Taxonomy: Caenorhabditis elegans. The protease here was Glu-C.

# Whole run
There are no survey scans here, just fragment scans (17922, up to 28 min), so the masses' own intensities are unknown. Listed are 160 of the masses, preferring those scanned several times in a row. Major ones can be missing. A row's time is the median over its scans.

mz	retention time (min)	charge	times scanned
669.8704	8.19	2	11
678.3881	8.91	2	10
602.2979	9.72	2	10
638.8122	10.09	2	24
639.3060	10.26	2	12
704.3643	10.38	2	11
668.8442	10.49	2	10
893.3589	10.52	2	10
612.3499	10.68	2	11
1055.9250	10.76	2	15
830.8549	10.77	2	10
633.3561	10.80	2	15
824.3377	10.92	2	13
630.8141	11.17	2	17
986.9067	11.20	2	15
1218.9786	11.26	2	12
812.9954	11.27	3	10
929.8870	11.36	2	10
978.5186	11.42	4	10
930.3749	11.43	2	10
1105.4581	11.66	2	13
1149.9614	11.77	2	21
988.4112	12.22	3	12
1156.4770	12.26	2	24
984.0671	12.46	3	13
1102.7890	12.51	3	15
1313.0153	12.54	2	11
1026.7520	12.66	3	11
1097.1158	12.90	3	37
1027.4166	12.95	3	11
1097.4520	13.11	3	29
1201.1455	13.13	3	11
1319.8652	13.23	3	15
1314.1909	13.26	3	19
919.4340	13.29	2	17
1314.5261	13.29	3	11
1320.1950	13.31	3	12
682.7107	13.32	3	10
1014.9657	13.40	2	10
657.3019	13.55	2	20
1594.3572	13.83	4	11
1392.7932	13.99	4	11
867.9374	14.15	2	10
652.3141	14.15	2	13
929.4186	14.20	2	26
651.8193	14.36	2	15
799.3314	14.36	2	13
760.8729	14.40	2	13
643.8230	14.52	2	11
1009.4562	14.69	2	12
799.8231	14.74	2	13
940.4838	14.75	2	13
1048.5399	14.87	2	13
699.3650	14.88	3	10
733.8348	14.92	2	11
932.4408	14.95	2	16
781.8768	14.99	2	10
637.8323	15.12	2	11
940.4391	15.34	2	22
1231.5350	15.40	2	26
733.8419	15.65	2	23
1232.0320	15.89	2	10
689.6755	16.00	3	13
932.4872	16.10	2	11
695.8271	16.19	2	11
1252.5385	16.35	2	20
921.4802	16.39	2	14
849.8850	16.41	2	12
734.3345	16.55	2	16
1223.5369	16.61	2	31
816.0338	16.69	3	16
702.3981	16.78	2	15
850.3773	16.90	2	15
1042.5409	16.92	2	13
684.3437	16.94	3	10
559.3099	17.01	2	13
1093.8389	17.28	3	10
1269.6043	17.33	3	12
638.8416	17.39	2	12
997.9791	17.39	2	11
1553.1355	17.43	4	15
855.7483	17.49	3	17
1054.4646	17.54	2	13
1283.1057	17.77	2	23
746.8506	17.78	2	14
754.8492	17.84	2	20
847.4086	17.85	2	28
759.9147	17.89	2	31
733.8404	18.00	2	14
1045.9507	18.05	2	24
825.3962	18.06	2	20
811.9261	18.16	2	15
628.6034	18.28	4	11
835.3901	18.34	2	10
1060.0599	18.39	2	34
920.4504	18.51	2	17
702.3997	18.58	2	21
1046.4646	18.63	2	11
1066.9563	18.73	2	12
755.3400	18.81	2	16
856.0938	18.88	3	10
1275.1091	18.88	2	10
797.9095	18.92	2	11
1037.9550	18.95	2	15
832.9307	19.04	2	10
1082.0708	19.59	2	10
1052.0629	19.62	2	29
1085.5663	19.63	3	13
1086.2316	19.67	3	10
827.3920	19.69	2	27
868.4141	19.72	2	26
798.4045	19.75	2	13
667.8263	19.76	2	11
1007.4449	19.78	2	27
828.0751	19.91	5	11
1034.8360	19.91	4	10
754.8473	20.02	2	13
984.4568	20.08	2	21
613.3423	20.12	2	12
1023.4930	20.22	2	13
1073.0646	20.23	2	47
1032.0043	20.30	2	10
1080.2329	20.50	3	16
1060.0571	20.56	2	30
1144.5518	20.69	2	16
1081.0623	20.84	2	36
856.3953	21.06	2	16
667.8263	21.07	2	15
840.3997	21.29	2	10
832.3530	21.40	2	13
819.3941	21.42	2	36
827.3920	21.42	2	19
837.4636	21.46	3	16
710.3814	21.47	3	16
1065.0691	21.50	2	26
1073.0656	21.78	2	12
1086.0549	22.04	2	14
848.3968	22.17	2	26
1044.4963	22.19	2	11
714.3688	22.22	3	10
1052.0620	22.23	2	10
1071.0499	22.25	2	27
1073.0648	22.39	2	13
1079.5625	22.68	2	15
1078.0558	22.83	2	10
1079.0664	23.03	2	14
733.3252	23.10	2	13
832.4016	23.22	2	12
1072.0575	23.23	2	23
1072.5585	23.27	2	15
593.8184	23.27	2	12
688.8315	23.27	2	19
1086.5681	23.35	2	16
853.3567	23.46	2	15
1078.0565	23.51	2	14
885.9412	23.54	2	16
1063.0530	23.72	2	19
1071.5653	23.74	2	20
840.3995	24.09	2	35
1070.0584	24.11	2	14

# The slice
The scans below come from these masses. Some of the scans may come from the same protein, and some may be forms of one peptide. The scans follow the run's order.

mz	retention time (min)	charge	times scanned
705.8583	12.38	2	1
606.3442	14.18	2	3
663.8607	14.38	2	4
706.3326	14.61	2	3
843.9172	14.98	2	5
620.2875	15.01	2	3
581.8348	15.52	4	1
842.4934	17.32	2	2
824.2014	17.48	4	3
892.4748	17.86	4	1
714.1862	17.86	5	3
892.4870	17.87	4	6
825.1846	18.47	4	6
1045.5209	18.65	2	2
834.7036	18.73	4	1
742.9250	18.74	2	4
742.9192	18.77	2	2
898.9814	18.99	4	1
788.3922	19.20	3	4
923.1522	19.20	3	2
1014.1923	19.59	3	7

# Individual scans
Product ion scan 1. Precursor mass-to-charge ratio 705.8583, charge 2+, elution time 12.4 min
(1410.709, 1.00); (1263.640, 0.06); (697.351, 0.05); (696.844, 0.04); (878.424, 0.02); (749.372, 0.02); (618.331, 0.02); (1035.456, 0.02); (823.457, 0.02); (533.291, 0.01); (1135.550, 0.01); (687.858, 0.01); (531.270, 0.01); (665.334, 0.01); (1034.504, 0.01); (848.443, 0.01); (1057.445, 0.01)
Possible sequences:
1. FKTADVTDTKGVE (0.99)
Assigned peaks:
(1410.709, 1.00) precursor; (1263.640, 0.06) b12; (697.351, 0.05) precursor-17^2; (696.844, 0.04) precursor-18^2; (878.424, 0.02) b8; (749.372, 0.02) y7; (618.331, 0.02) ?; (1035.456, 0.02) ?; (823.457, 0.02) ?; (533.291, 0.01) y5; (1135.550, 0.01) y11; (687.858, 0.01) ?; (531.270, 0.01) ?; (665.334, 0.01) ?; (1034.504, 0.01) y10; (848.443, 0.01) y8; (1057.445, 0.01) ?

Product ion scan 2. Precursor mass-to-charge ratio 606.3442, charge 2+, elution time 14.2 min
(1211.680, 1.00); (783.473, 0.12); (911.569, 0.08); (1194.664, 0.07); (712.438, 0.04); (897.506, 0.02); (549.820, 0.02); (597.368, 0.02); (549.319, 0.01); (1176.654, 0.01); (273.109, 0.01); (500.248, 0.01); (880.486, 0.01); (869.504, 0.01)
Possible sequences:
1. NWKAGLNLPAK (0.99)
Assigned peaks:
(1211.680, 1.00) ?; (783.473, 0.12) y8; (911.569, 0.08) y9; (1194.664, 0.07) ?; (712.438, 0.04) y7; (897.506, 0.02) b8; (549.820, 0.02) ?; (597.368, 0.02) ?; (549.319, 0.01) ?; (1176.654, 0.01) ?; (273.109, 0.01) ?; (500.248, 0.01) ?; (880.486, 0.01) ?; (869.504, 0.01) a8

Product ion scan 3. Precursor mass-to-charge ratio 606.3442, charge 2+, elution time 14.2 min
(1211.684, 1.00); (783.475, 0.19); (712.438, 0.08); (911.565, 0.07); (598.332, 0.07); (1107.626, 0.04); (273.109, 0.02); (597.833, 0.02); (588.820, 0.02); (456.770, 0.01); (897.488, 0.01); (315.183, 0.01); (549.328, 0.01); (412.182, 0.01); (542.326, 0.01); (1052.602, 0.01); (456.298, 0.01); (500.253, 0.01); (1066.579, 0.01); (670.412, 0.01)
Same precursor as scan 2 and at about the same time. Recurring here: that scan's b8, y7, y8 and y9.
Possible sequences:
1. NWKAGLNLPAK (0.99)
Assigned peaks:
(1211.684, 1.00) precursor; (783.475, 0.19) y8; (712.438, 0.08) y7; (911.565, 0.07) y9; (598.332, 0.07) ?; (1107.626, 0.04) ?; (273.109, 0.02) ?; (597.833, 0.02) precursor-17^2; (588.820, 0.02) ?; (456.770, 0.01) ?; (897.488, 0.01) b8; (315.183, 0.01) ?; (549.328, 0.01) y10^2; (412.182, 0.01) ?; (542.326, 0.01) y5; (1052.602, 0.01) ?; (456.298, 0.01) ?; (500.253, 0.01) b4; (1066.579, 0.01) ?; (670.412, 0.01) ?

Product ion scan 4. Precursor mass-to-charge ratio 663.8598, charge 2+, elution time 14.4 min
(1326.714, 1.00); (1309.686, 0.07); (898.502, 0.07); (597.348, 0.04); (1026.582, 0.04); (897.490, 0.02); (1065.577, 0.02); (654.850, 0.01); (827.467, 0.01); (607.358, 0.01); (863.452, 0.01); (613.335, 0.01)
Against scan 2, the neutral mass is about 115.03 Da heavier. Shared peaks include that scan's b8. Moved by the same mass: that scan's y7 to 827.467 (y8 here), y8 to 898.502 (y9 here), y9 to 1026.582 (y10 here).
Possible sequences:
1. NWKAGLNLPAKD (0.99)
Assigned peaks:
(1326.714, 1.00) precursor; (1309.686, 0.07) ?; (898.502, 0.07) y9; (597.348, 0.04) b11^2; (1026.582, 0.04) y10; (897.490, 0.02) b8; (1065.577, 0.02) b10; (654.850, 0.01) precursor-18^2; (827.467, 0.01) y8; (607.358, 0.01) ?; (863.452, 0.01) ?; (613.335, 0.01) ?

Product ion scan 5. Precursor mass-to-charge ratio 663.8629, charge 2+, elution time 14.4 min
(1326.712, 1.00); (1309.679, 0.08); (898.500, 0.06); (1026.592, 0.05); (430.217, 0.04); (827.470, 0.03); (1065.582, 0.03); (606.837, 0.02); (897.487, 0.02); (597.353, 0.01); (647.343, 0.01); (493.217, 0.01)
The same precursor as scan 4 and at about the same time. Shared peaks include that scan's b8, b10, b11^2, y8, y9 and y10.
Possible sequences:
1. NWKAGLNLPAKD (0.99)
Assigned peaks:
(1326.712, 1.00) precursor; (1309.679, 0.08) ?; (898.500, 0.06) y9; (1026.592, 0.05) y10; (430.217, 0.04) ?; (827.470, 0.03) y8; (1065.582, 0.03) b10; (606.837, 0.02) y11^2; (897.487, 0.02) b8; (597.353, 0.01) b11^2; (647.343, 0.01) ?; (493.217, 0.01) ?

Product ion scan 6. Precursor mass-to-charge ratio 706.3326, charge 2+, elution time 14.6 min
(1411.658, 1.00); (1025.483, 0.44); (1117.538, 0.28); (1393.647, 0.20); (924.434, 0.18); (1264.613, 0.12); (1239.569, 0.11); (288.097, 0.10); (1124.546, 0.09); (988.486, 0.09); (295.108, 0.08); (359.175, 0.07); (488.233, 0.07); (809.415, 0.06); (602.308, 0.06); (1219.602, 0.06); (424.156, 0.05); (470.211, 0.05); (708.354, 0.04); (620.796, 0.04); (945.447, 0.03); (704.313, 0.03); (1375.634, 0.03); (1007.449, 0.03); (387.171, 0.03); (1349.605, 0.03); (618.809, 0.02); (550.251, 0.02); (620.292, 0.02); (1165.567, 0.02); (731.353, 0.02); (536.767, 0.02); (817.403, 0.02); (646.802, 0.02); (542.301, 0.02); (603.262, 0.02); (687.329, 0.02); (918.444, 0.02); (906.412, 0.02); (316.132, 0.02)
Possible sequences:
1. TADVTDTKGVEFE (0.99)
Assigned peaks:
(1411.658, 1.00) precursor; (1025.483, 0.44) y9; (1117.538, 0.28) b11; (1393.647, 0.20) ?; (924.434, 0.18) y8; (1264.613, 0.12) b12; (1239.569, 0.11) y11; (288.097, 0.10) ?; (1124.546, 0.09) y10; (988.486, 0.09) b10; (295.108, 0.08) ?; (359.175, 0.07) ?; (488.233, 0.07) b5; (809.415, 0.06) y7; (602.308, 0.06) ?; (1219.602, 0.06) ?; (424.156, 0.05) ?; (470.211, 0.05) ?; (708.354, 0.04) y6; (620.796, 0.04) ?; (945.447, 0.03) ?; (704.313, 0.03) b7; (1375.634, 0.03) ?; (1007.449, 0.03) y9-18; (387.171, 0.03) ?; (1349.605, 0.03) ?; (618.809, 0.02) ?; (550.251, 0.02) ?; (620.292, 0.02) y11^2; (1165.567, 0.02) ?; (731.353, 0.02) ?; (536.767, 0.02) ?; (817.403, 0.02) ?; (646.802, 0.02) y12-18^2; (542.301, 0.02) ?; (603.262, 0.02) b6; (687.329, 0.02) ?; (918.444, 0.02) ?; (906.412, 0.02) y8-18; (316.132, 0.02) ?

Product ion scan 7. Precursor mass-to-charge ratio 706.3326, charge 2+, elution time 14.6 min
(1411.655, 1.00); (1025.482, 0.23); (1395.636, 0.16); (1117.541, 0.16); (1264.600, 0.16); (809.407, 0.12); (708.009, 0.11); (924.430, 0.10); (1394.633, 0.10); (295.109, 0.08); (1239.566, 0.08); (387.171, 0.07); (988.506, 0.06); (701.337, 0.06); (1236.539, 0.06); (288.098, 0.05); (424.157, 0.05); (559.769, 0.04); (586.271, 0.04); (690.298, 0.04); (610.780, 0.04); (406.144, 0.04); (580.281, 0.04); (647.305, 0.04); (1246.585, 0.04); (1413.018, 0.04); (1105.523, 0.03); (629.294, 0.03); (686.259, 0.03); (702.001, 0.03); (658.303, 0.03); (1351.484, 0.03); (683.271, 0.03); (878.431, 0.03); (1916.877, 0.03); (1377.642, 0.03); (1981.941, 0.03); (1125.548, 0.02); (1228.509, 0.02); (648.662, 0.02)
The same precursor as scan 6 and at about the same time. Recurring here: scan 6's b10, b11, b12, y7, y8, y9 and y11.
Possible sequences:
1. TADVTDTKGVEFE (0.99)
Assigned peaks:
(1411.655, 1.00) precursor; (1025.482, 0.23) y9; (1395.636, 0.16) ?; (1117.541, 0.16) b11; (1264.600, 0.16) b12; (809.407, 0.12) y7; (708.009, 0.11) ?; (924.430, 0.10) y8; (1394.633, 0.10) ?; (295.109, 0.08) ?; (1239.566, 0.08) y11; (387.171, 0.07) ?; (988.506, 0.06) b10; (701.337, 0.06) ?; (1236.539, 0.06) ?; (288.098, 0.05) ?; (424.157, 0.05) ?; (559.769, 0.04) ?; (586.271, 0.04) ?; (690.298, 0.04) ?; (610.780, 0.04) ?; (406.144, 0.04) ?; (580.281, 0.04) ?; (647.305, 0.04) y12-17^2; (1246.585, 0.04) b12-18; (1413.018, 0.04) ?; (1105.523, 0.03) ?; (629.294, 0.03) ?; (686.259, 0.03) ?; (702.001, 0.03) ?; (658.303, 0.03) ?; (1351.484, 0.03) ?; (683.271, 0.03) ?; (878.431, 0.03) ?; (1916.877, 0.03) ?; (1377.642, 0.03) ?; (1981.941, 0.03) ?; (1125.548, 0.02) ?; (1228.509, 0.02) ?; (648.662, 0.02) ?

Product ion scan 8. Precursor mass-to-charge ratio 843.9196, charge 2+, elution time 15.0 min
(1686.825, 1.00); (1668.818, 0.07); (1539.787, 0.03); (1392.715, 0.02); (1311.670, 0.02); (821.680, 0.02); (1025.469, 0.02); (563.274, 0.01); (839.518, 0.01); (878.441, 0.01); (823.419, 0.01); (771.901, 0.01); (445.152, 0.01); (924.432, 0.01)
Compared with scan 6, the neutral mass is about 275.17 Da heavier. The peaks in common include scan 6's y8 and y9. Shifted by that mass: scan 6's b6 to 878.441 (b8 here), b11 to 1392.715 (b13 here), b12 to 1539.787 (b14 here).
Possible sequences:
1. FKTADVTDTKGVEFE (0.90)
Assigned peaks:
(1686.825, 1.00) precursor; (1668.818, 0.07) ?; (1539.787, 0.03) b14; (1392.715, 0.02) b13; (1311.670, 0.02) ?; (821.680, 0.02) ?; (1025.469, 0.02) y9; (563.274, 0.01) b5; (839.518, 0.01) ?; (878.441, 0.01) b8; (823.419, 0.01) ?; (771.901, 0.01) ?; (445.152, 0.01) ?; (924.432, 0.01) y8

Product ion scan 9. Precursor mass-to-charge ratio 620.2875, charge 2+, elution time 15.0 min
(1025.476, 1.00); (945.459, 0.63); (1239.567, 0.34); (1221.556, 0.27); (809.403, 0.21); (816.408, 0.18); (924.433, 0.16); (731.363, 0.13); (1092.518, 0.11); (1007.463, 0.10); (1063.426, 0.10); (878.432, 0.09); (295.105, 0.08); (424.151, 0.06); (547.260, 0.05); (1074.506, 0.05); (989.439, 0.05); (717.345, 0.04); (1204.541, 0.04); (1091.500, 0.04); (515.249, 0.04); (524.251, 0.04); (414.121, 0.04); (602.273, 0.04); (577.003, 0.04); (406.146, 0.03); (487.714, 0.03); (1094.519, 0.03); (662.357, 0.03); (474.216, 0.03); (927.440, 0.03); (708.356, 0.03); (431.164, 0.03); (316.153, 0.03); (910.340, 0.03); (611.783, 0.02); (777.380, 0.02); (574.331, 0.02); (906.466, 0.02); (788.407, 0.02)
Against scan 6, this peptide measures about 172.09 Da lighter. The peaks in common include scan 6's y6, y7, y8 and y9. Shifted by that mass: scan 6's b10 to 816.408 (b8 here), b11 to 945.459 (b9 here), b12 to 1092.518 (b10 here).
Possible sequences:
1. DVTDTKGVEFE (0.99)
Assigned peaks:
(1025.476, 1.00) y9; (945.459, 0.63) b9; (1239.567, 0.34) precursor; (1221.556, 0.27) ?; (809.403, 0.21) y7; (816.408, 0.18) b8; (924.433, 0.16) y8; (731.363, 0.13) ?; (1092.518, 0.11) b10; (1007.463, 0.10) y9-18; (1063.426, 0.10) ?; (878.432, 0.09) ?; (295.105, 0.08) ?; (424.151, 0.06) ?; (547.260, 0.05) ?; (1074.506, 0.05) b10-18; (989.439, 0.05) ?; (717.345, 0.04) b7; (1204.541, 0.04) ?; (1091.500, 0.04) ?; (515.249, 0.04) ?; (524.251, 0.04) ?; (414.121, 0.04) ?; (602.273, 0.04) ?; (577.003, 0.04) ?; (406.146, 0.03) ?; (487.714, 0.03) ?; (1094.519, 0.03) ?; (662.357, 0.03) ?; (474.216, 0.03) ?; (927.440, 0.03) b9-18; (708.356, 0.03) y6; (431.164, 0.03) ?; (316.153, 0.03) b3; (910.340, 0.03) ?; (611.783, 0.02) precursor-17^2; (777.380, 0.02) ?; (574.331, 0.02) ?; (906.466, 0.02) ?; (788.407, 0.02) ?

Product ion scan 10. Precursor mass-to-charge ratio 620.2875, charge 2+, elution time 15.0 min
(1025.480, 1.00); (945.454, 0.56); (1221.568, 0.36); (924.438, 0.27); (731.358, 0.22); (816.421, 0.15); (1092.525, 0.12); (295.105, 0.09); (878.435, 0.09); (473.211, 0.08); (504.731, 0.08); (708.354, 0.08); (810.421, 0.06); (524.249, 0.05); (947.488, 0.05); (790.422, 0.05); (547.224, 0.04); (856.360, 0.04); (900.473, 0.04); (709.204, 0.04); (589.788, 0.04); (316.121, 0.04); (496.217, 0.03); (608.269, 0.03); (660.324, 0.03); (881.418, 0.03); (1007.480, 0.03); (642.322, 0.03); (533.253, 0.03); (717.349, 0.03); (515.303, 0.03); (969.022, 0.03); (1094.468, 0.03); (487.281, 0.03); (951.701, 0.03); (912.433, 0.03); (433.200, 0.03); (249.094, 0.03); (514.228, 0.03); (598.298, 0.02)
Same precursor as scan 9 and at about the same time. The peaks in common include that scan's b7, b8, b9, b10, y6, y8 and y9.
Possible sequences:
1. DVTDTKGVEFE (0.99)
Assigned peaks:
(1025.480, 1.00) y9; (945.454, 0.56) b9; (1221.568, 0.36) ?; (924.438, 0.27) y8; (731.358, 0.22) ?; (816.421, 0.15) b8; (1092.525, 0.12) b10; (295.105, 0.09) ?; (878.435, 0.09) ?; (473.211, 0.08) ?; (504.731, 0.08) y9-17^2; (708.354, 0.08) y6; (810.421, 0.06) ?; (524.249, 0.05) ?; (947.488, 0.05) ?; (790.422, 0.05) ?; (547.224, 0.04) ?; (856.360, 0.04) ?; (900.473, 0.04) ?; (709.204, 0.04) ?; (589.788, 0.04) ?; (316.121, 0.04) ?; (496.217, 0.03) ?; (608.269, 0.03) ?; (660.324, 0.03) b6; (881.418, 0.03) ?; (1007.480, 0.03) y9-18; (642.322, 0.03) b6-18; (533.253, 0.03) ?; (717.349, 0.03) b7; (515.303, 0.03) ?; (969.022, 0.03) ?; (1094.468, 0.03) ?; (487.281, 0.03) ?; (951.701, 0.03) ?; (912.433, 0.03) ?; (433.200, 0.03) ?; (249.094, 0.03) ?; (514.228, 0.03) ?; (598.298, 0.02) ?

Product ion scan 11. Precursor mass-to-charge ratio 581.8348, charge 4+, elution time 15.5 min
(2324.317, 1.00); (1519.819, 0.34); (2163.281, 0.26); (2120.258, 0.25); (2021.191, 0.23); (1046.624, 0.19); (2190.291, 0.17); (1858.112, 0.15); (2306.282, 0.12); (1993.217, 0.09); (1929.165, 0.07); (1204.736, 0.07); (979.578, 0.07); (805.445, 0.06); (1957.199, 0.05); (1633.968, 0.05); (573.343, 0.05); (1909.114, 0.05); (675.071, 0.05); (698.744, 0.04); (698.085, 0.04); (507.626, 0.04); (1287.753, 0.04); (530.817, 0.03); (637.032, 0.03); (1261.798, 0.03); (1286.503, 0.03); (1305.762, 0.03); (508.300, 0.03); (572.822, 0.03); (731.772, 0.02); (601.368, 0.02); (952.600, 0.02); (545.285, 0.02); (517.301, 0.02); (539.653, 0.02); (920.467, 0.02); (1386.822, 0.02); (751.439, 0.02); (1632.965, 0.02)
Possible sequences:
1. LRTRIEPIPKTVDPKLYVAD (0.85)
Assigned peaks:
(2324.317, 1.00) precursor; (1519.819, 0.34) ?; (2163.281, 0.26) ?; (2120.258, 0.25) b18; (2021.191, 0.23) b17; (1046.624, 0.19) ?; (2190.291, 0.17) ?; (1858.112, 0.15) b16; (2306.282, 0.12) ?; (1993.217, 0.09) ?; (1929.165, 0.07) ?; (1204.736, 0.07) b10; (979.578, 0.07) ?; (805.445, 0.06) y7; (1957.199, 0.05) ?; (1633.968, 0.05) ?; (573.343, 0.05) ?; (1909.114, 0.05) ?; (675.071, 0.05) ?; (698.744, 0.04) ?; (698.085, 0.04) ?; (507.626, 0.04) ?; (1287.753, 0.04) ?; (530.817, 0.03) ?; (637.032, 0.03) ?; (1261.798, 0.03) ?; (1286.503, 0.03) ?; (1305.762, 0.03) ?; (508.300, 0.03) ?; (572.822, 0.03) ?; (731.772, 0.02) ?; (601.368, 0.02) int. PKLYV; (952.600, 0.02) ?; (545.285, 0.02) ?; (517.301, 0.02) ?; (539.653, 0.02) b14^3; (920.467, 0.02) y8; (1386.822, 0.02) ?; (751.439, 0.02) b13-18^2; (1632.965, 0.02) ?

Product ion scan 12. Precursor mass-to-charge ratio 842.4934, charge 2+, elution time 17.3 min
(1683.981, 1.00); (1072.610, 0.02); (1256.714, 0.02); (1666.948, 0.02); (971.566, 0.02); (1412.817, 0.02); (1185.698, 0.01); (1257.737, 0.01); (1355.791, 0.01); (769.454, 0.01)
Possible sequences:
1. ASIGVALTGQDILARAK (0.90)
Assigned peaks:
(1683.981, 1.00) precursor; (1072.610, 0.02) y10; (1256.714, 0.02) y12; (1666.948, 0.02) ?; (971.566, 0.02) y9; (1412.817, 0.02) y14; (1185.698, 0.01) y11; (1257.737, 0.01) ?; (1355.791, 0.01) y13; (769.454, 0.01) y7-17

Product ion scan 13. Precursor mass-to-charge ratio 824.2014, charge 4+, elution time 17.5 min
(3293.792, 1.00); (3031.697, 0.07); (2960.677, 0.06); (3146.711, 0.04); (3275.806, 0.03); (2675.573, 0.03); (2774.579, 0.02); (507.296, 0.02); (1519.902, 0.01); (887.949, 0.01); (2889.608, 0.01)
Possible sequences:
1. LRTRIEPIPKTVDPKLYVADQQLVDAADE (0.90)
Assigned peaks:
(3293.792, 1.00) precursor; (3031.697, 0.07) b27; (2960.677, 0.06) b26; (3146.711, 0.04) b28; (3275.806, 0.03) ?; (2675.573, 0.03) b23; (2774.579, 0.02) b24; (507.296, 0.02) b13^3; (1519.902, 0.01) b13; (887.949, 0.01) y16^2; (2889.608, 0.01) b25

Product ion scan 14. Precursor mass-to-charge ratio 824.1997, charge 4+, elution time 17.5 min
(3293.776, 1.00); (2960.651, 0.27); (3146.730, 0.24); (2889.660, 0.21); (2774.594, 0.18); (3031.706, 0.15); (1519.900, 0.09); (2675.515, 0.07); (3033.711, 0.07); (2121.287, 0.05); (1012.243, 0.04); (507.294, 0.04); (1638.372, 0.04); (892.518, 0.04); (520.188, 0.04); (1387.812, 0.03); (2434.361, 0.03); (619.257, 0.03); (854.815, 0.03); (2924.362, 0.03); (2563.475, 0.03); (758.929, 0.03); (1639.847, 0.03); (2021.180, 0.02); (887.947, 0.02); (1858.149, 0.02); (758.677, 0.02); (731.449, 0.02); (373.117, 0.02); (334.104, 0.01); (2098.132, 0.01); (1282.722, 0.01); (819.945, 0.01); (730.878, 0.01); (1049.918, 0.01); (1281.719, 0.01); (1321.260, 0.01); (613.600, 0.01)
Same precursor as scan 13 and at about the same time. Recurring here: that scan's b13, b13^3, b24, b25, b26, b27, b28 and y16^2.
Possible sequences:
1. LRTRIEPIPKTVDPKLYVADQQLVDAADE (0.90)
Assigned peaks:
(3293.776, 1.00) precursor; (2960.651, 0.27) b26; (3146.730, 0.24) b28; (2889.660, 0.21) b25; (2774.594, 0.18) b24; (3031.706, 0.15) b27; (1519.900, 0.09) b13; (2675.515, 0.07) b23; (3033.711, 0.07) ?; (2121.287, 0.05) ?; (1012.243, 0.04) ?; (507.294, 0.04) b13^3; (1638.372, 0.04) ?; (892.518, 0.04) b23^3; (520.188, 0.04) y5; (1387.812, 0.03) b24^2; (2434.361, 0.03) b21; (619.257, 0.03) y6; (854.815, 0.03) b22^3; (2924.362, 0.03) ?; (2563.475, 0.03) ?; (758.929, 0.03) ?; (1639.847, 0.03) ?; (2021.180, 0.02) b17; (887.947, 0.02) y16^2; (1858.149, 0.02) b16; (758.677, 0.02) ?; (731.449, 0.02) ?; (373.117, 0.02) ?; (334.104, 0.01) ?; (2098.132, 0.01) ?; (1282.722, 0.01) ?; (819.945, 0.01) precursor-17^4; (730.878, 0.01) ?; (1049.918, 0.01) ?; (1281.719, 0.01) b22^2; (1321.260, 0.01) ?; (613.600, 0.01) ?

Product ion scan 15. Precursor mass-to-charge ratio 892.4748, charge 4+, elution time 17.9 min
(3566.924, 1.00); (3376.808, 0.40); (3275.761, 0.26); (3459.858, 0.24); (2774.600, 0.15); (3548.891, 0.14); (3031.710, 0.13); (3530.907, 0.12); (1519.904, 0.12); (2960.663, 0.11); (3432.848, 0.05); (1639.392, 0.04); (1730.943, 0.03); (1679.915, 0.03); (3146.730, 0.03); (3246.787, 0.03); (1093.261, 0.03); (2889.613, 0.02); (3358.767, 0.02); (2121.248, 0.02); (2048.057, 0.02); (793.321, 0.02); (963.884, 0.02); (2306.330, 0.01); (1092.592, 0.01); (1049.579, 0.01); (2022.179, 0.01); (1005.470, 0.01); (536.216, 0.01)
Compared with scan 13, the neutral mass is about 273.09 Da heavier. Shared peaks include that scan's b13, b24, b25, b26, b27 and b28.
Possible sequences:
1. LRTRIEPIPKTVDPKLYVADQQLVDAADETTA (0.90)
Assigned peaks:
(3566.924, 1.00) precursor; (3376.808, 0.40) b30; (3275.761, 0.26) b29; (3459.858, 0.24) b31-18; (2774.600, 0.15) b24; (3548.891, 0.14) ?; (3031.710, 0.13) b27; (3530.907, 0.12) ?; (1519.904, 0.12) b13; (2960.663, 0.11) b26; (3432.848, 0.05) ?; (1639.392, 0.04) ?; (1730.943, 0.03) b31-17^2; (1679.915, 0.03) b30-18^2; (3146.730, 0.03) b28; (3246.787, 0.03) ?; (1093.261, 0.03) ?; (2889.613, 0.02) b25; (3358.767, 0.02) b30-18; (2121.248, 0.02) ?; (2048.057, 0.02) ?; (793.321, 0.02) y8; (963.884, 0.02) b25^3; (2306.330, 0.01) b20; (1092.592, 0.01) b29^3; (1049.579, 0.01) b28^3; (2022.179, 0.01) ?; (1005.470, 0.01) y10; (536.216, 0.01) y5

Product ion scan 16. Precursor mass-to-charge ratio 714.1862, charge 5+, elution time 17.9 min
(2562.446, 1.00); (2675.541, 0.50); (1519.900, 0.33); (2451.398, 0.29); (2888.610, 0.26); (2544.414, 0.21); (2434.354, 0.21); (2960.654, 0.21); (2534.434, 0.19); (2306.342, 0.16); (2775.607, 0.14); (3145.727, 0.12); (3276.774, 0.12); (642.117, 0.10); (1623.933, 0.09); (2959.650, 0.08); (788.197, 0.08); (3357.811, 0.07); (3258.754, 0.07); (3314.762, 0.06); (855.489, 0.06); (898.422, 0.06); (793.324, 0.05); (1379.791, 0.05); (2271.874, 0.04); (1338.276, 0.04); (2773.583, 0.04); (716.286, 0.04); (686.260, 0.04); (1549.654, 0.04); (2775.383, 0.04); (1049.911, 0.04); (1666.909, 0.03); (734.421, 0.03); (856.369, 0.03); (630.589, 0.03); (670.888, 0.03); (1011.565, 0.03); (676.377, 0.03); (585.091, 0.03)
Same neutral mass as scan 15, in a different charge state and at about the same time. The peaks in common include that scan's b13, b20, b26 and y8.
Possible sequences:
1. LRTRIEPIPKTVDPKLYVADQQLVDAADETTA (0.60)
Assigned peaks:
(2562.446, 1.00) b22; (2675.541, 0.50) b23; (1519.900, 0.33) b13; (2451.398, 0.29) ?; (2888.610, 0.26) ?; (2544.414, 0.21) b22-18; (2434.354, 0.21) b21; (2960.654, 0.21) b26; (2534.434, 0.19) ?; (2306.342, 0.16) b20; (2775.607, 0.14) ?; (3145.727, 0.12) ?; (3276.774, 0.12) ?; (642.117, 0.10) ?; (1623.933, 0.09) ?; (2959.650, 0.08) ?; (788.197, 0.08) ?; (3357.811, 0.07) ?; (3258.754, 0.07) b29-17; (3314.762, 0.06) ?; (855.489, 0.06) ?; (898.422, 0.06) ?; (793.324, 0.05) y8; (1379.791, 0.05) ?; (2271.874, 0.04) ?; (1338.276, 0.04) b23^2; (2773.583, 0.04) ?; (716.286, 0.04) ?; (686.260, 0.04) ?; (1549.654, 0.04) ?; (2775.383, 0.04) ?; (1049.911, 0.04) ?; (1666.909, 0.03) ?; (734.421, 0.03) ?; (856.369, 0.03) ?; (630.589, 0.03) ?; (670.888, 0.03) ?; (1011.565, 0.03) ?; (676.377, 0.03) ?; (585.091, 0.03) ?

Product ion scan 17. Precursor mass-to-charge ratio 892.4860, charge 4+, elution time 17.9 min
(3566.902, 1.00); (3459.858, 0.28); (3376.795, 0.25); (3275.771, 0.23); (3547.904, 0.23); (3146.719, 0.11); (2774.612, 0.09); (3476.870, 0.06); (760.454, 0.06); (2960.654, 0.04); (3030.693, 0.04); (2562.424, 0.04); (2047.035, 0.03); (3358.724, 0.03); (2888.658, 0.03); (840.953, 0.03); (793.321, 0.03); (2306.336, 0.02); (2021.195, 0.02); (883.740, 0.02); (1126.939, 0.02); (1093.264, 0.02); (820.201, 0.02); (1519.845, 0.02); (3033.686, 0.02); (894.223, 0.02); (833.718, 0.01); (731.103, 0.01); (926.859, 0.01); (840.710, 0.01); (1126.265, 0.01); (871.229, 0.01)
Same precursor as scan 15 and at about the same time. The peaks in common include that scan's b20, b24, b26, b28, b29, b30 and y8.
Possible sequences:
1. LRTRIEPIPKTVDPKLYVADQQLVDAADETTA (0.90)
Assigned peaks:
(3566.902, 1.00) precursor; (3459.858, 0.28) b31-18; (3376.795, 0.25) b30; (3275.771, 0.23) b29; (3547.904, 0.23) ?; (3146.719, 0.11) b28; (2774.612, 0.09) b24; (3476.870, 0.06) ?; (760.454, 0.06) b13^2; (2960.654, 0.04) b26; (3030.693, 0.04) ?; (2562.424, 0.04) b22; (2047.035, 0.03) ?; (3358.724, 0.03) ?; (2888.658, 0.03) ?; (840.953, 0.03) ?; (793.321, 0.03) y8; (2306.336, 0.02) b20; (2021.195, 0.02) b17; (883.740, 0.02) ?; (1126.939, 0.02) ?; (1093.264, 0.02) ?; (820.201, 0.02) ?; (1519.845, 0.02) ?; (3033.686, 0.02) ?; (894.223, 0.02) ?; (833.718, 0.01) ?; (731.103, 0.01) b19^3; (926.859, 0.01) ?; (840.710, 0.01) ?; (1126.265, 0.01) b30^3; (871.229, 0.01) ?

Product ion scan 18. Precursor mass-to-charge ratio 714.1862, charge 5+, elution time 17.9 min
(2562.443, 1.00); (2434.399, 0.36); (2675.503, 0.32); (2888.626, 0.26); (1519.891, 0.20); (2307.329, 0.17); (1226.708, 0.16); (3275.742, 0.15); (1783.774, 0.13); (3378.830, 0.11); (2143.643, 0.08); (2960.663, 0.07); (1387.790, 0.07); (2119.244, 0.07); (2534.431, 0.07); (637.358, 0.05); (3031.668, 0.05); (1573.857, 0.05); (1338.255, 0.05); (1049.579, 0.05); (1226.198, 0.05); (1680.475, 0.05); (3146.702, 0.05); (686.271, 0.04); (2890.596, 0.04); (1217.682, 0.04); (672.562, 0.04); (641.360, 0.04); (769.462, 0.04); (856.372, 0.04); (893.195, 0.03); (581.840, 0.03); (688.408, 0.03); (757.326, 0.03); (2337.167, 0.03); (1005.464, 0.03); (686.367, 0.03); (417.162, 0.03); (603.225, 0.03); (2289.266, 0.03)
The same neutral mass as scan 17, at another charge and at about the same time. Shared peaks include that scan's b22, b26, b28 and b29.
Possible sequences:
1. LRTRIEPIPKTVDPKLYVADQQLVDAADETTA (0.90)
Assigned peaks:
(2562.443, 1.00) b22; (2434.399, 0.36) ?; (2675.503, 0.32) b23; (2888.626, 0.26) ?; (1519.891, 0.20) b13; (2307.329, 0.17) ?; (1226.708, 0.16) ?; (3275.742, 0.15) b29; (1783.774, 0.13) ?; (3378.830, 0.11) ?; (2143.643, 0.08) ?; (2960.663, 0.07) b26; (1387.790, 0.07) b24^2; (2119.244, 0.07) ?; (2534.431, 0.07) a22; (637.358, 0.05) ?; (3031.668, 0.05) b27; (1573.857, 0.05) b28^2; (1338.255, 0.05) b23^2; (1049.579, 0.05) b28^3; (1226.198, 0.05) ?; (1680.475, 0.05) ?; (3146.702, 0.05) b28; (686.271, 0.04) ?; (2890.596, 0.04) ?; (1217.682, 0.04) b21^2; (672.562, 0.04) ?; (641.360, 0.04) ?; (769.462, 0.04) b6; (856.372, 0.04) ?; (893.195, 0.03) ?; (581.840, 0.03) ?; (688.408, 0.03) ?; (757.326, 0.03) ?; (2337.167, 0.03) ?; (1005.464, 0.03) y10; (686.367, 0.03) ?; (417.162, 0.03) int. ADET; (603.225, 0.03) ?; (2289.266, 0.03) b20-17

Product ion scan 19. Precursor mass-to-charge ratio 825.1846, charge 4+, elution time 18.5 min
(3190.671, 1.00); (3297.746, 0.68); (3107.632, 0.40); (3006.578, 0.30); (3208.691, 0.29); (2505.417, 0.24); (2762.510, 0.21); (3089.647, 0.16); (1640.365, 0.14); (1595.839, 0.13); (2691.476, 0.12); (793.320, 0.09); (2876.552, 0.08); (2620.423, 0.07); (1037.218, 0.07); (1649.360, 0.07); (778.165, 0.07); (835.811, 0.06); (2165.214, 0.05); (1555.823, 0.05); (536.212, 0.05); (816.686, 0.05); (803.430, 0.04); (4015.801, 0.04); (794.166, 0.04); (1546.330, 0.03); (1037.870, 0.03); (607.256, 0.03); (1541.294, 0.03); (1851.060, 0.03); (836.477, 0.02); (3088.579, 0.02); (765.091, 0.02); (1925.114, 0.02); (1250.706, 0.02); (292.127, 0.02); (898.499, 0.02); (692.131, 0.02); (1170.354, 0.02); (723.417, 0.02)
Against scan 15, this peptide measures about 269.16 Da lighter. The peaks in common include that scan's y5 and y8. Moved by the same mass: that scan's b24 to 2505.417 (b22 here), b25 to 2620.423 (b23 here), b26 to 2691.476 (b24 here), b27 to 2762.510 (b25 here), b29 to 3006.578 (b27 here).
Possible sequences:
1. TRIEPIPKTVDPKLYVADQQLVDAADETTA (0.90)
Assigned peaks:
(3190.671, 1.00) b29-18; (3297.746, 0.68) ?; (3107.632, 0.40) b28; (3006.578, 0.30) b27; (3208.691, 0.29) b29; (2505.417, 0.24) b22; (2762.510, 0.21) b25; (3089.647, 0.16) b28-18; (1640.365, 0.14) ?; (1595.839, 0.13) b29-18^2; (2691.476, 0.12) b24; (793.320, 0.09) y8; (2876.552, 0.08) ?; (2620.423, 0.07) b23; (1037.218, 0.07) ?; (1649.360, 0.07) precursor^2; (778.165, 0.07) ?; (835.811, 0.06) b22^3; (2165.214, 0.05) b19; (1555.823, 0.05) ?; (536.212, 0.05) y5; (816.686, 0.05) ?; (803.430, 0.04) ?; (4015.801, 0.04) ?; (794.166, 0.04) ?; (1546.330, 0.03) ?; (1037.870, 0.03) ?; (607.256, 0.03) y6; (1541.294, 0.03) ?; (1851.060, 0.03) b16; (836.477, 0.02) ?; (3088.579, 0.02) ?; (765.091, 0.02) b20^3; (1925.114, 0.02) ?; (1250.706, 0.02) b11; (292.127, 0.02) ?; (898.499, 0.02) ?; (692.131, 0.02) ?; (1170.354, 0.02) ?; (723.417, 0.02) ?

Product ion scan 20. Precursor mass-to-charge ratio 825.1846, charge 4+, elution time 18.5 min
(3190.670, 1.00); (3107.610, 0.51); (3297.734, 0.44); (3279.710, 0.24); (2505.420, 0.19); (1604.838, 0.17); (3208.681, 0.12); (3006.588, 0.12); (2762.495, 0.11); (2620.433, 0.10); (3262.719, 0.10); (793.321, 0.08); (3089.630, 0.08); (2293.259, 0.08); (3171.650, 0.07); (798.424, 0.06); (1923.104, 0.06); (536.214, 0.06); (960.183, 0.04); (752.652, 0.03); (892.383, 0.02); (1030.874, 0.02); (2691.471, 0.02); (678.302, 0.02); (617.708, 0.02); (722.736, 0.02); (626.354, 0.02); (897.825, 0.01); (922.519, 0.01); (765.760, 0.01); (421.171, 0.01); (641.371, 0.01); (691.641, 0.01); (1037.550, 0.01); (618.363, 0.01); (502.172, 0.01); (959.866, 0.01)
Same precursor as scan 19 and at about the same time. The peaks in common include that scan's b23, b24, b25, b27, b28, b29, y5 and y8.
Possible sequences:
1. TRIEPIPKTVDPKLYVADQQLVDAADETTA (0.90)
Assigned peaks:
(3190.670, 1.00) b29-18; (3107.610, 0.51) b28; (3297.734, 0.44) precursor; (3279.710, 0.24) ?; (2505.420, 0.19) b22; (1604.838, 0.17) b29^2; (3208.681, 0.12) b29; (3006.588, 0.12) b27; (2762.495, 0.11) b25; (2620.433, 0.10) b23; (3262.719, 0.10) ?; (793.321, 0.08) y8; (3089.630, 0.08) b28-18; (2293.259, 0.08) b20; (3171.650, 0.07) ?; (798.424, 0.06) ?; (1923.104, 0.06) ?; (536.214, 0.06) y5; (960.183, 0.04) ?; (752.652, 0.03) ?; (892.383, 0.02) y9; (1030.874, 0.02) ?; (2691.471, 0.02) b24; (678.302, 0.02) y7; (617.708, 0.02) b16^3; (722.736, 0.02) ?; (626.354, 0.02) ?; (897.825, 0.01) b24^3; (922.519, 0.01) ?; (765.760, 0.01) ?; (421.171, 0.01) ?; (641.371, 0.01) b17^3; (691.641, 0.01) ?; (1037.550, 0.01) ?; (618.363, 0.01) ?; (502.172, 0.01) ?; (959.866, 0.01) b26^3

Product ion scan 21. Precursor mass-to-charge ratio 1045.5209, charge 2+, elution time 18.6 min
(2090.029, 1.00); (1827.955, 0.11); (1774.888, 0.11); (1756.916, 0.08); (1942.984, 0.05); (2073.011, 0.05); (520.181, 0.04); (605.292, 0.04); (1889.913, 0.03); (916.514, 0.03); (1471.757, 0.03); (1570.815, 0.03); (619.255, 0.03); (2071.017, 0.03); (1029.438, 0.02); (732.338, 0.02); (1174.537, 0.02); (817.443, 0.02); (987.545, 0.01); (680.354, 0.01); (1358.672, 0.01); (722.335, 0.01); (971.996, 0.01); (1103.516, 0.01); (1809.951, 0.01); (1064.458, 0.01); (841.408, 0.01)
Compared with scan 14, the neutral mass is about 1203.74 Da lighter. Recurring here: that scan's y5 and y6. Shifted by that mass: scan 14's b17 to 817.443 (b7 here), b23 to 1471.757 (b13 here), b26 to 1756.916 (b16 here), b27 to 1827.955 (b17 here), b28 to 1942.984 (b18 here).
Possible sequences:
1. TVDPKLYVADQQLVDAADE (0.99)
Assigned peaks:
(2090.029, 1.00) precursor; (1827.955, 0.11) b17; (1774.888, 0.11) y16; (1756.916, 0.08) b16; (1942.984, 0.05) b18; (2073.011, 0.05) ?; (520.181, 0.04) y5; (605.292, 0.04) ?; (1889.913, 0.03) y17; (916.514, 0.03) b8; (1471.757, 0.03) b13; (1570.815, 0.03) ?; (619.255, 0.03) y6; (2071.017, 0.03) ?; (1029.438, 0.02) ?; (732.338, 0.02) y7; (1174.537, 0.02) y11; (817.443, 0.02) b7; (987.545, 0.01) b9; (680.354, 0.01) ?; (1358.672, 0.01) b12; (722.335, 0.01) ?; (971.996, 0.01) b18^2; (1103.516, 0.01) ?; (1809.951, 0.01) b17-18; (1064.458, 0.01) ?; (841.408, 0.01) ?

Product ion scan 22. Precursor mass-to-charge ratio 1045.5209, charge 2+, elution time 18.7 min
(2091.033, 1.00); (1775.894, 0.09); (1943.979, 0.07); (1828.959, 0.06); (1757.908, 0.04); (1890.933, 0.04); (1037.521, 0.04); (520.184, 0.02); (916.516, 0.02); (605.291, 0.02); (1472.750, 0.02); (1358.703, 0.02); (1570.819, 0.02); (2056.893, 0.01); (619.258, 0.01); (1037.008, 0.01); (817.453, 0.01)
Same precursor as scan 21 and at about the same time. Shared peaks include scan 21's b7, b8, y5 and y6.
Possible sequences:
1. TVDPKLYVADQQLVDAADE (0.90)
Assigned peaks:
(2091.033, 1.00) ?; (1775.894, 0.09) ?; (1943.979, 0.07) ?; (1828.959, 0.06) ?; (1757.908, 0.04) ?; (1890.933, 0.04) ?; (1037.521, 0.04) ?; (520.184, 0.02) y5; (916.516, 0.02) b8; (605.291, 0.02) ?; (1472.750, 0.02) ?; (1358.703, 0.02) b12; (1570.819, 0.02) b14; (2056.893, 0.01) ?; (619.258, 0.01) y6; (1037.008, 0.01) precursor-17^2; (817.453, 0.01) b7

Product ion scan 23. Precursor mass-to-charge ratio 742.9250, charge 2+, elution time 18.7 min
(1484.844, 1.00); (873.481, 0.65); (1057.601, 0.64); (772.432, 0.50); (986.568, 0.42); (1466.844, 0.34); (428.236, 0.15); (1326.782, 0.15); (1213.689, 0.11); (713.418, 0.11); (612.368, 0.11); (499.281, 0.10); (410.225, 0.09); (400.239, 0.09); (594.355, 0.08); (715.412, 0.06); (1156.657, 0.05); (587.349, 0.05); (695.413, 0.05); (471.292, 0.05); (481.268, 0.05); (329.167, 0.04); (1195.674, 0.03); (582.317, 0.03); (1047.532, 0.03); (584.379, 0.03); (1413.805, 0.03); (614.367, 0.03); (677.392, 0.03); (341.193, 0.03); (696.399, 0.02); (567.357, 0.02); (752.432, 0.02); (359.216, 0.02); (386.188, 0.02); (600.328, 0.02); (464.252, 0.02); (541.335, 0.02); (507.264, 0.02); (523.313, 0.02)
Compared with scan 12, this peptide measures about 199.14 Da lighter. Moved by the same mass: scan 12's y9 to 772.432 (y7 here), y10 to 873.481 (y8 here), y11 to 986.568 (y9 here), y12 to 1057.601 (y10 here), y13 to 1156.657 (y11 here).
Possible sequences:
1. ASIGVALTGQDILAR (0.99)
Assigned peaks:
(1484.844, 1.00) precursor; (873.481, 0.65) y8; (1057.601, 0.64) y10; (772.432, 0.50) y7; (986.568, 0.42) y9; (1466.844, 0.34) ?; (428.236, 0.15) y8-18^2; (1326.782, 0.15) y13; (1213.689, 0.11) y12; (713.418, 0.11) b8; (612.368, 0.11) b7; (499.281, 0.10) b6; (410.225, 0.09) ?; (400.239, 0.09) ?; (594.355, 0.08) b7-18; (715.412, 0.06) y6; (1156.657, 0.05) y11; (587.349, 0.05) y5; (695.413, 0.05) b8-18; (471.292, 0.05) a6; (481.268, 0.05) b6-18; (329.167, 0.04) ?; (1195.674, 0.03) y12-18; (582.317, 0.03) ?; (1047.532, 0.03) ?; (584.379, 0.03) a7; (1413.805, 0.03) y14; (614.367, 0.03) ?; (677.392, 0.03) ?; (341.193, 0.03) ?; (696.399, 0.02) ?; (567.357, 0.02) ?; (752.432, 0.02) b9-18; (359.216, 0.02) ?; (386.188, 0.02) ?; (600.328, 0.02) ?; (464.252, 0.02) ?; (541.335, 0.02) ?; (507.264, 0.02) ?; (523.313, 0.02) ?

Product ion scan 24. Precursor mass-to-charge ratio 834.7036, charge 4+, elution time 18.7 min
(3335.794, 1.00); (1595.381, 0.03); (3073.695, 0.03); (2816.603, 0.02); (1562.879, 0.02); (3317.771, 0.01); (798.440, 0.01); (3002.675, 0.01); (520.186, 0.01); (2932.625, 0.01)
Possible sequences: no peptide assigned

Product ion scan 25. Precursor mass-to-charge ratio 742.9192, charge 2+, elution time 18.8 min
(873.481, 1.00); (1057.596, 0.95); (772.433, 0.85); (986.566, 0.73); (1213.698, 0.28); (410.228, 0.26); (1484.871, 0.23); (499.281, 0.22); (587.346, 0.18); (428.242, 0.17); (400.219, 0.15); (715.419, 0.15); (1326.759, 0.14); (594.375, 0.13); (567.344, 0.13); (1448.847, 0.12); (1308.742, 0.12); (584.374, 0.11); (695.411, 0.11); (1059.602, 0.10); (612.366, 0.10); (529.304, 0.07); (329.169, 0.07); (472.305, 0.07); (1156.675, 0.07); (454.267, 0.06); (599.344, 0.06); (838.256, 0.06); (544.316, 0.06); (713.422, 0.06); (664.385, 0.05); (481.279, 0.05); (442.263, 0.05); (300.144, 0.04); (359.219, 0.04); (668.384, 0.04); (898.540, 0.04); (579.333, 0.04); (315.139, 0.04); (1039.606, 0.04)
Same precursor as scan 23 and at about the same time. Recurring here: scan 23's y6, y7, y8, y9, y10, y11, y12 and y13.
Possible sequences:
1. ASIGVALTGQDILAR (0.99)
Assigned peaks:
(873.481, 1.00) y8; (1057.596, 0.95) y10; (772.433, 0.85) y7; (986.566, 0.73) y9; (1213.698, 0.28) y12; (410.228, 0.26) ?; (1484.871, 0.23) ?; (499.281, 0.22) b6; (587.346, 0.18) y5; (428.242, 0.17) b5; (400.219, 0.15) int. LTGQ; (715.419, 0.15) y6; (1326.759, 0.14) y13; (594.375, 0.13) ?; (567.344, 0.13) ?; (1448.847, 0.12) ?; (1308.742, 0.12) y13-18; (584.374, 0.11) a7; (695.411, 0.11) b8-18; (1059.602, 0.10) ?; (612.366, 0.10) b7; (529.304, 0.07) y10^2; (329.169, 0.07) ?; (472.305, 0.07) ?; (1156.675, 0.07) y11; (454.267, 0.06) ?; (599.344, 0.06) ?; (838.256, 0.06) ?; (544.316, 0.06) ?; (713.422, 0.06) b8; (664.385, 0.05) ?; (481.279, 0.05) b6-18; (442.263, 0.05) ?; (300.144, 0.04) ?; (359.219, 0.04) ?; (668.384, 0.04) ?; (898.540, 0.04) ?; (579.333, 0.04) ?; (315.139, 0.04) ?; (1039.606, 0.04) y10-18

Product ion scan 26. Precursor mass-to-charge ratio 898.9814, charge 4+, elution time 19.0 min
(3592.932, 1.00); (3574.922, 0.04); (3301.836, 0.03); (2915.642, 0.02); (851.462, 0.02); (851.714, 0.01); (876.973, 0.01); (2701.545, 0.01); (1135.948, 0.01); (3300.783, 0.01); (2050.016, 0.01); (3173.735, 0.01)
Possible sequences: unknown

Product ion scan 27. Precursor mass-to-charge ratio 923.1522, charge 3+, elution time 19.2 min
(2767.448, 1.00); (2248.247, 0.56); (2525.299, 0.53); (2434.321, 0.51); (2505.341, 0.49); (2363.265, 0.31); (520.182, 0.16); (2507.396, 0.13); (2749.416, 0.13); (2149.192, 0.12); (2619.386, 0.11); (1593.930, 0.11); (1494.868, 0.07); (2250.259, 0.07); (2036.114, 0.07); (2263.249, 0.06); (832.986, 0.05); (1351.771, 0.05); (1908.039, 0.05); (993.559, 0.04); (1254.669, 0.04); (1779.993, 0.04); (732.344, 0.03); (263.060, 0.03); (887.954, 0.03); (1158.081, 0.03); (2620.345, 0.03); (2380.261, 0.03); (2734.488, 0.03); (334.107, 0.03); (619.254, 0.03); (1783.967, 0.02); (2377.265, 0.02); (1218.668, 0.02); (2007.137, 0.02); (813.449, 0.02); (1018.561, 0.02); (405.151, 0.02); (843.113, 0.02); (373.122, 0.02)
Against scan 14, this peptide measures about 526.33 Da lighter. Shared peaks include that scan's y5, y6 and y16^2. Moved by the same mass, divided by the ion's charge: scan 14's b13 to 993.559 (b9 here), b17 to 1494.868 (b13 here), b21 to 1908.039 (b17 here), b22^2 to 1018.561 (b18^2 here), b23 to 2149.192 (b19 here).
Possible sequences:
1. IEPIPKTVDPKLYVADQQLVDAADE (0.99)
Assigned peaks:
(2767.448, 1.00) precursor; (2248.247, 0.56) b20; (2525.299, 0.53) y23; (2434.321, 0.51) b22; (2505.341, 0.49) b23; (2363.265, 0.31) b21; (520.182, 0.16) y5; (2507.396, 0.13) ?; (2749.416, 0.13) ?; (2149.192, 0.12) b19; (2619.386, 0.11) ?; (1593.930, 0.11) b14; (1494.868, 0.07) b13; (2250.259, 0.07) ?; (2036.114, 0.07) b18; (2263.249, 0.06) ?; (832.986, 0.05) b15^2; (1351.771, 0.05) ?; (1908.039, 0.05) b17; (993.559, 0.04) b9; (1254.669, 0.04) y23-17^2; (1779.993, 0.04) b16; (732.344, 0.03) y7; (263.060, 0.03) ?; (887.954, 0.03) y16^2; (1158.081, 0.03) y21^2; (2620.345, 0.03) b24; (2380.261, 0.03) ?; (2734.488, 0.03) ?; (334.107, 0.03) ?; (619.254, 0.03) y6; (1783.967, 0.02) ?; (2377.265, 0.02) ?; (1218.668, 0.02) ?; (2007.137, 0.02) ?; (813.449, 0.02) ?; (1018.561, 0.02) b18^2; (405.151, 0.02) ?; (843.113, 0.02) ?; (373.122, 0.02) ?

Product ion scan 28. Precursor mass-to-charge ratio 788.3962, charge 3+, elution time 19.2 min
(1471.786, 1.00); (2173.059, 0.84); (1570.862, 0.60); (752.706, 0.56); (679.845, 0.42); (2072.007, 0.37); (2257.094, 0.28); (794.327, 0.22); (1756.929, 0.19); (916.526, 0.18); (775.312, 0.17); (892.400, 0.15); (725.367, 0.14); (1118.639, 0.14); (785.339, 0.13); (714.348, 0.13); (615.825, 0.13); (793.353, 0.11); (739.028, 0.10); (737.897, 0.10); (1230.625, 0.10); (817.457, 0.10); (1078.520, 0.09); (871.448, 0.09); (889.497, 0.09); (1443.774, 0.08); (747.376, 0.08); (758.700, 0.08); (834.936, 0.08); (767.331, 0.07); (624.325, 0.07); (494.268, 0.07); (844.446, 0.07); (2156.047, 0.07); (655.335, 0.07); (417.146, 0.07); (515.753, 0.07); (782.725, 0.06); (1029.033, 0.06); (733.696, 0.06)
Relative to scan 21, the neutral mass is about 273.14 Da heavier. Recurring here: that scan's b7, b8, b13 and b16. Moved by the same mass: that scan's y6 to 892.400 (y9 here).
Possible sequences:
1. TVDPKLYVADQQLVDAADETTA (0.90)
Assigned peaks:
(1471.786, 1.00) b13; (2173.059, 0.84) b20; (1570.862, 0.60) b14; (752.706, 0.56) ?; (679.845, 0.42) b12^2; (2072.007, 0.37) b19; (2257.094, 0.28) b21-17; (794.327, 0.22) ?; (1756.929, 0.19) b16; (916.526, 0.18) b8; (775.312, 0.17) y8-18; (892.400, 0.15) y9; (725.367, 0.14) ?; (1118.639, 0.14) ?; (785.339, 0.13) ?; (714.348, 0.13) ?; (615.825, 0.13) b11^2; (793.353, 0.11) ?; (739.028, 0.10) ?; (737.897, 0.10) ?; (1230.625, 0.10) b11; (817.457, 0.10) b7; (1078.520, 0.09) b20-17^2; (871.448, 0.09) ?; (889.497, 0.09) ?; (1443.774, 0.08) ?; (747.376, 0.08) ?; (758.700, 0.08) ?; (834.936, 0.08) b15-17^2; (767.331, 0.07) ?; (624.325, 0.07) ?; (494.268, 0.07) ?; (844.446, 0.07) ?; (2156.047, 0.07) b20-17; (655.335, 0.07) ?; (417.146, 0.07) ?; (515.753, 0.07) ?; (782.725, 0.06) precursor-17^3; (1029.033, 0.06) ?; (733.696, 0.06) ?

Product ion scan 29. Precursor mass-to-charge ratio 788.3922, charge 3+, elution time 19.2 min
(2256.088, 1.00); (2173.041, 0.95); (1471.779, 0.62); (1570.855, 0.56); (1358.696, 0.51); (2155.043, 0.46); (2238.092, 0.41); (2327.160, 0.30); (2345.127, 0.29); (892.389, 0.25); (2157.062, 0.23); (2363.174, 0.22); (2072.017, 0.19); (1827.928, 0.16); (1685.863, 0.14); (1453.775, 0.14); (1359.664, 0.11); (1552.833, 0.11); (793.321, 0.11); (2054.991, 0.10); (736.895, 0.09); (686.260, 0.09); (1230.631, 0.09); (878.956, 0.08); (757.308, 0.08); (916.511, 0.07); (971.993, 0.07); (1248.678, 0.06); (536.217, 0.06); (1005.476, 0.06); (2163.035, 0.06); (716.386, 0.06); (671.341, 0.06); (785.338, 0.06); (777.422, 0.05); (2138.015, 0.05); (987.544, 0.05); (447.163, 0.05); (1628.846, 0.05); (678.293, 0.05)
Same precursor as scan 28 and at about the same time. The peaks in common include scan 28's b8, b11, b13, b14, b19, b20 and y9.
Possible sequences:
1. TVDPKLYVADQQLVDAADETTA (0.99)
Assigned peaks:
(2256.088, 1.00) b21-18; (2173.041, 0.95) b20; (1471.779, 0.62) b13; (1570.855, 0.56) b14; (1358.696, 0.51) b12; (2155.043, 0.46) b20-18; (2238.092, 0.41) ?; (2327.160, 0.30) ?; (2345.127, 0.29) ?; (892.389, 0.25) y9; (2157.062, 0.23) ?; (2363.174, 0.22) ?; (2072.017, 0.19) b19; (1827.928, 0.16) b17; (1685.863, 0.14) b15; (1453.775, 0.14) b13-18; (1359.664, 0.11) ?; (1552.833, 0.11) b14-18; (793.321, 0.11) y8; (2054.991, 0.10) b19-17; (736.895, 0.09) ?; (686.260, 0.09) ?; (1230.631, 0.09) b11; (878.956, 0.08) b16^2; (757.308, 0.08) ?; (916.511, 0.07) b8; (971.993, 0.07) b18^2; (1248.678, 0.06) ?; (536.217, 0.06) y5; (1005.476, 0.06) y10; (2163.035, 0.06) y20; (716.386, 0.06) ?; (671.341, 0.06) b12-17^2; (785.338, 0.06) ?; (777.422, 0.05) b14-17^2; (2138.015, 0.05) ?; (987.544, 0.05) b9; (447.163, 0.05) ?; (1628.846, 0.05) ?; (678.293, 0.05) y7

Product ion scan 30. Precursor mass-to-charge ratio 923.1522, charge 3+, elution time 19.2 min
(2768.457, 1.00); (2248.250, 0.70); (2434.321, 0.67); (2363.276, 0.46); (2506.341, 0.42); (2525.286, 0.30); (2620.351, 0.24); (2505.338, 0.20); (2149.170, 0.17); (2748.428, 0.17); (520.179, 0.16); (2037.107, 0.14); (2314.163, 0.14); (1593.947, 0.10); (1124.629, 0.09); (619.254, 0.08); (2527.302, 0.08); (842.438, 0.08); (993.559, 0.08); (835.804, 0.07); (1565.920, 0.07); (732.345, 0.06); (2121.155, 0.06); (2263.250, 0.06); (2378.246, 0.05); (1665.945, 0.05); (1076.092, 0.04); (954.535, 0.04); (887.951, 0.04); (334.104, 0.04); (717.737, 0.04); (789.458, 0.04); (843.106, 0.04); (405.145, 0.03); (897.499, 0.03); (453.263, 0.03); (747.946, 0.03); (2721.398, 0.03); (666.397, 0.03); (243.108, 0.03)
The same precursor as scan 27 and at about the same time. Shared peaks include that scan's b22, b23, b24, y5, y6, y7, y16^2 and y23.
Possible sequences:
1. IEPIPKTVDPKLYVADQQLVDAADE (0.99)
Assigned peaks:
(2768.457, 1.00) ?; (2248.250, 0.70) b20; (2434.321, 0.67) b22; (2363.276, 0.46) b21; (2506.341, 0.42) b23+i; (2525.286, 0.30) y23; (2620.351, 0.24) b24; (2505.338, 0.20) b23; (2149.170, 0.17) b19; (2748.428, 0.17) ?; (520.179, 0.16) y5; (2037.107, 0.14) ?; (2314.163, 0.14) ?; (1593.947, 0.10) b14; (1124.629, 0.09) b20^2; (619.254, 0.08) y6; (2527.302, 0.08) ?; (842.438, 0.08) y23^3; (993.559, 0.08) b9; (835.804, 0.07) ?; (1565.920, 0.07) a14; (732.345, 0.06) y7; (2121.155, 0.06) ?; (2263.250, 0.06) ?; (2378.246, 0.05) ?; (1665.945, 0.05) ?; (1076.092, 0.04) ?; (954.535, 0.04) b17^2; (887.951, 0.04) y16^2; (334.104, 0.04) ?; (717.737, 0.04) ?; (789.458, 0.04) ?; (843.106, 0.04) ?; (405.145, 0.03) ?; (897.499, 0.03) ?; (453.263, 0.03) b4; (747.946, 0.03) b13^2; (2721.398, 0.03) ?; (666.397, 0.03) b12^2; (243.108, 0.03) ?

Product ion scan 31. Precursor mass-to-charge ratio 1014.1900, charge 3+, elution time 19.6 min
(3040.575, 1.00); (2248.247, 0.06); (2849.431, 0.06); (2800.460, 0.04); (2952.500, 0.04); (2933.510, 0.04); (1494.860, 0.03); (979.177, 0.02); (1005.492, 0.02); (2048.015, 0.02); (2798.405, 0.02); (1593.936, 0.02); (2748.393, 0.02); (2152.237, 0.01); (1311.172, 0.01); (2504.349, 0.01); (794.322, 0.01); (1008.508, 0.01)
Relative to scan 27, the neutral mass is about 273.11 Da heavier. Recurring here: that scan's b13, b14 and b20. Shifted by that mass: that scan's y23 to 2798.405 (y26 here).
Possible sequences:
1. IEPIPKTVDPKLYVADQQLVDAADETTA (0.60)
Assigned peaks:
(3040.575, 1.00) precursor; (2248.247, 0.06) b20; (2849.431, 0.06) ?; (2800.460, 0.04) ?; (2952.500, 0.04) ?; (2933.510, 0.04) b27-18; (1494.860, 0.03) b13; (979.177, 0.02) ?; (1005.492, 0.02) y10; (2048.015, 0.02) y19; (2798.405, 0.02) y26; (1593.936, 0.02) b14; (2748.393, 0.02) ?; (2152.237, 0.01) ?; (1311.172, 0.01) ?; (2504.349, 0.01) ?; (794.322, 0.01) ?; (1008.508, 0.01) precursor-17^3

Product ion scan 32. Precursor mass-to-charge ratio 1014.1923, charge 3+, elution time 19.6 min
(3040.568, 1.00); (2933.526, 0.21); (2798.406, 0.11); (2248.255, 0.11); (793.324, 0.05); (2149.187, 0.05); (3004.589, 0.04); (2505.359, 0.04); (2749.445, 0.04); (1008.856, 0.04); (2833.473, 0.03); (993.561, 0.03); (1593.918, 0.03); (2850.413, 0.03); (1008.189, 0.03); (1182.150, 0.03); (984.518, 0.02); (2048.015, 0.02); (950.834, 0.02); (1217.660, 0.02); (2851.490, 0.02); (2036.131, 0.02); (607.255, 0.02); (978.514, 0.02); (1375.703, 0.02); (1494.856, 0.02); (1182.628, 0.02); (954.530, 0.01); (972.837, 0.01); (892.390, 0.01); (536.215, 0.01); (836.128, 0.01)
Against scan 19, the neutral mass is about 257.15 Da lighter. Shared peaks include scan 19's y5, y6 and y8. Moved by the same mass: that scan's b11 to 993.561 (b9 here), b16 to 1593.918 (b14 here), b22 to 2248.255 (b20 here), b25 to 2505.359 (b23 here), b27 to 2749.445 (b25 here).
Possible sequences:
1. IEPIPKTVDPKLYVADQQLVDAADETTA (0.90)
Assigned peaks:
(3040.568, 1.00) precursor; (2933.526, 0.21) b27-18; (2798.406, 0.11) y26; (2248.255, 0.11) b20; (793.324, 0.05) y8; (2149.187, 0.05) b19; (3004.589, 0.04) ?; (2505.359, 0.04) b23; (2749.445, 0.04) b25; (1008.856, 0.04) ?; (2833.473, 0.03) b26-17; (993.561, 0.03) b9; (1593.918, 0.03) b14; (2850.413, 0.03) ?; (1008.189, 0.03) precursor-18^3; (1182.150, 0.03) b21^2; (984.518, 0.02) ?; (2048.015, 0.02) y19; (950.834, 0.02) ?; (1217.660, 0.02) b22^2; (2851.490, 0.02) ?; (2036.131, 0.02) b18; (607.255, 0.02) y6; (978.514, 0.02) ?; (1375.703, 0.02) ?; (1494.856, 0.02) b13; (1182.628, 0.02) ?; (954.530, 0.01) b17^2; (972.837, 0.01) ?; (892.390, 0.01) y9; (536.215, 0.01) y5; (836.128, 0.01) ?

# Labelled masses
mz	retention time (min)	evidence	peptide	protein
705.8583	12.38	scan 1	FKTADVTDTKGVE	cgh-1
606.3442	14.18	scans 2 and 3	NWKAGLNLPAK	cgh-1
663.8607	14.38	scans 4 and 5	NWKAGLNLPAKD	cgh-1
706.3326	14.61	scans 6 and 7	TADVTDTKGVEFE	cgh-1
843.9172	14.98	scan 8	FKTADVTDTKGVEFE	cgh-1
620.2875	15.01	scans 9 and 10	DVTDTKGVEFE	cgh-1
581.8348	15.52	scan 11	LRTRIEPIPKTVDPKLYVAD	cgh-1
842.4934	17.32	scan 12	ASIGVALTGQDILARAK	cgh-1
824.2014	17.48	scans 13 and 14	LRTRIEPIPKTVDPKLYVADQQLVDAADE	cgh-1
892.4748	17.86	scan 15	LRTRIEPIPKTVDPKLYVADQQLVDAADETTA	cgh-1
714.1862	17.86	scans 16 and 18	LRTRIEPIPKTVDPKLYVADQQLVDAADETTA	cgh-1
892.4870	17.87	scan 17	LRTRIEPIPKTVDPKLYVADQQLVDAADETTA	cgh-1
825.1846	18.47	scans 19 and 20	TRIEPIPKTVDPKLYVADQQLVDAADETTA	cgh-1
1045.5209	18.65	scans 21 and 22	TVDPKLYVADQQLVDAADE	cgh-1
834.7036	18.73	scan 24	unknown	-
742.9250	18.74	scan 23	ASIGVALTGQDILAR	cgh-1
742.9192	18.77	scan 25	ASIGVALTGQDILAR	cgh-1
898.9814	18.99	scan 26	unknown	-
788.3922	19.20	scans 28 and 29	TVDPKLYVADQQLVDAADETTA	cgh-1
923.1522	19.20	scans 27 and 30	IEPIPKTVDPKLYVADQQLVDAADE	cgh-1
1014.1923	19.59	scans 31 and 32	IEPIPKTVDPKLYVADQQLVDAADETTA	cgh-1

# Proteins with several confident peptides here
- Scans 1, 2, 3, 4, 5, 6, 7, 8, 9, 10, 11, 12, 13, 14, 15, 17, 18, 19, 20, 21, 22, 23, 25, 27, 28, 29, 30 and 32: 16 peptides of ATP-dependent RNA helicase cgh-1 (cgh-1, Q95YF3). These scans cover residues 18-29, 32-46, 72-88 and 399-430 of its 430 residues. Scans 16 and 31 may belong here too.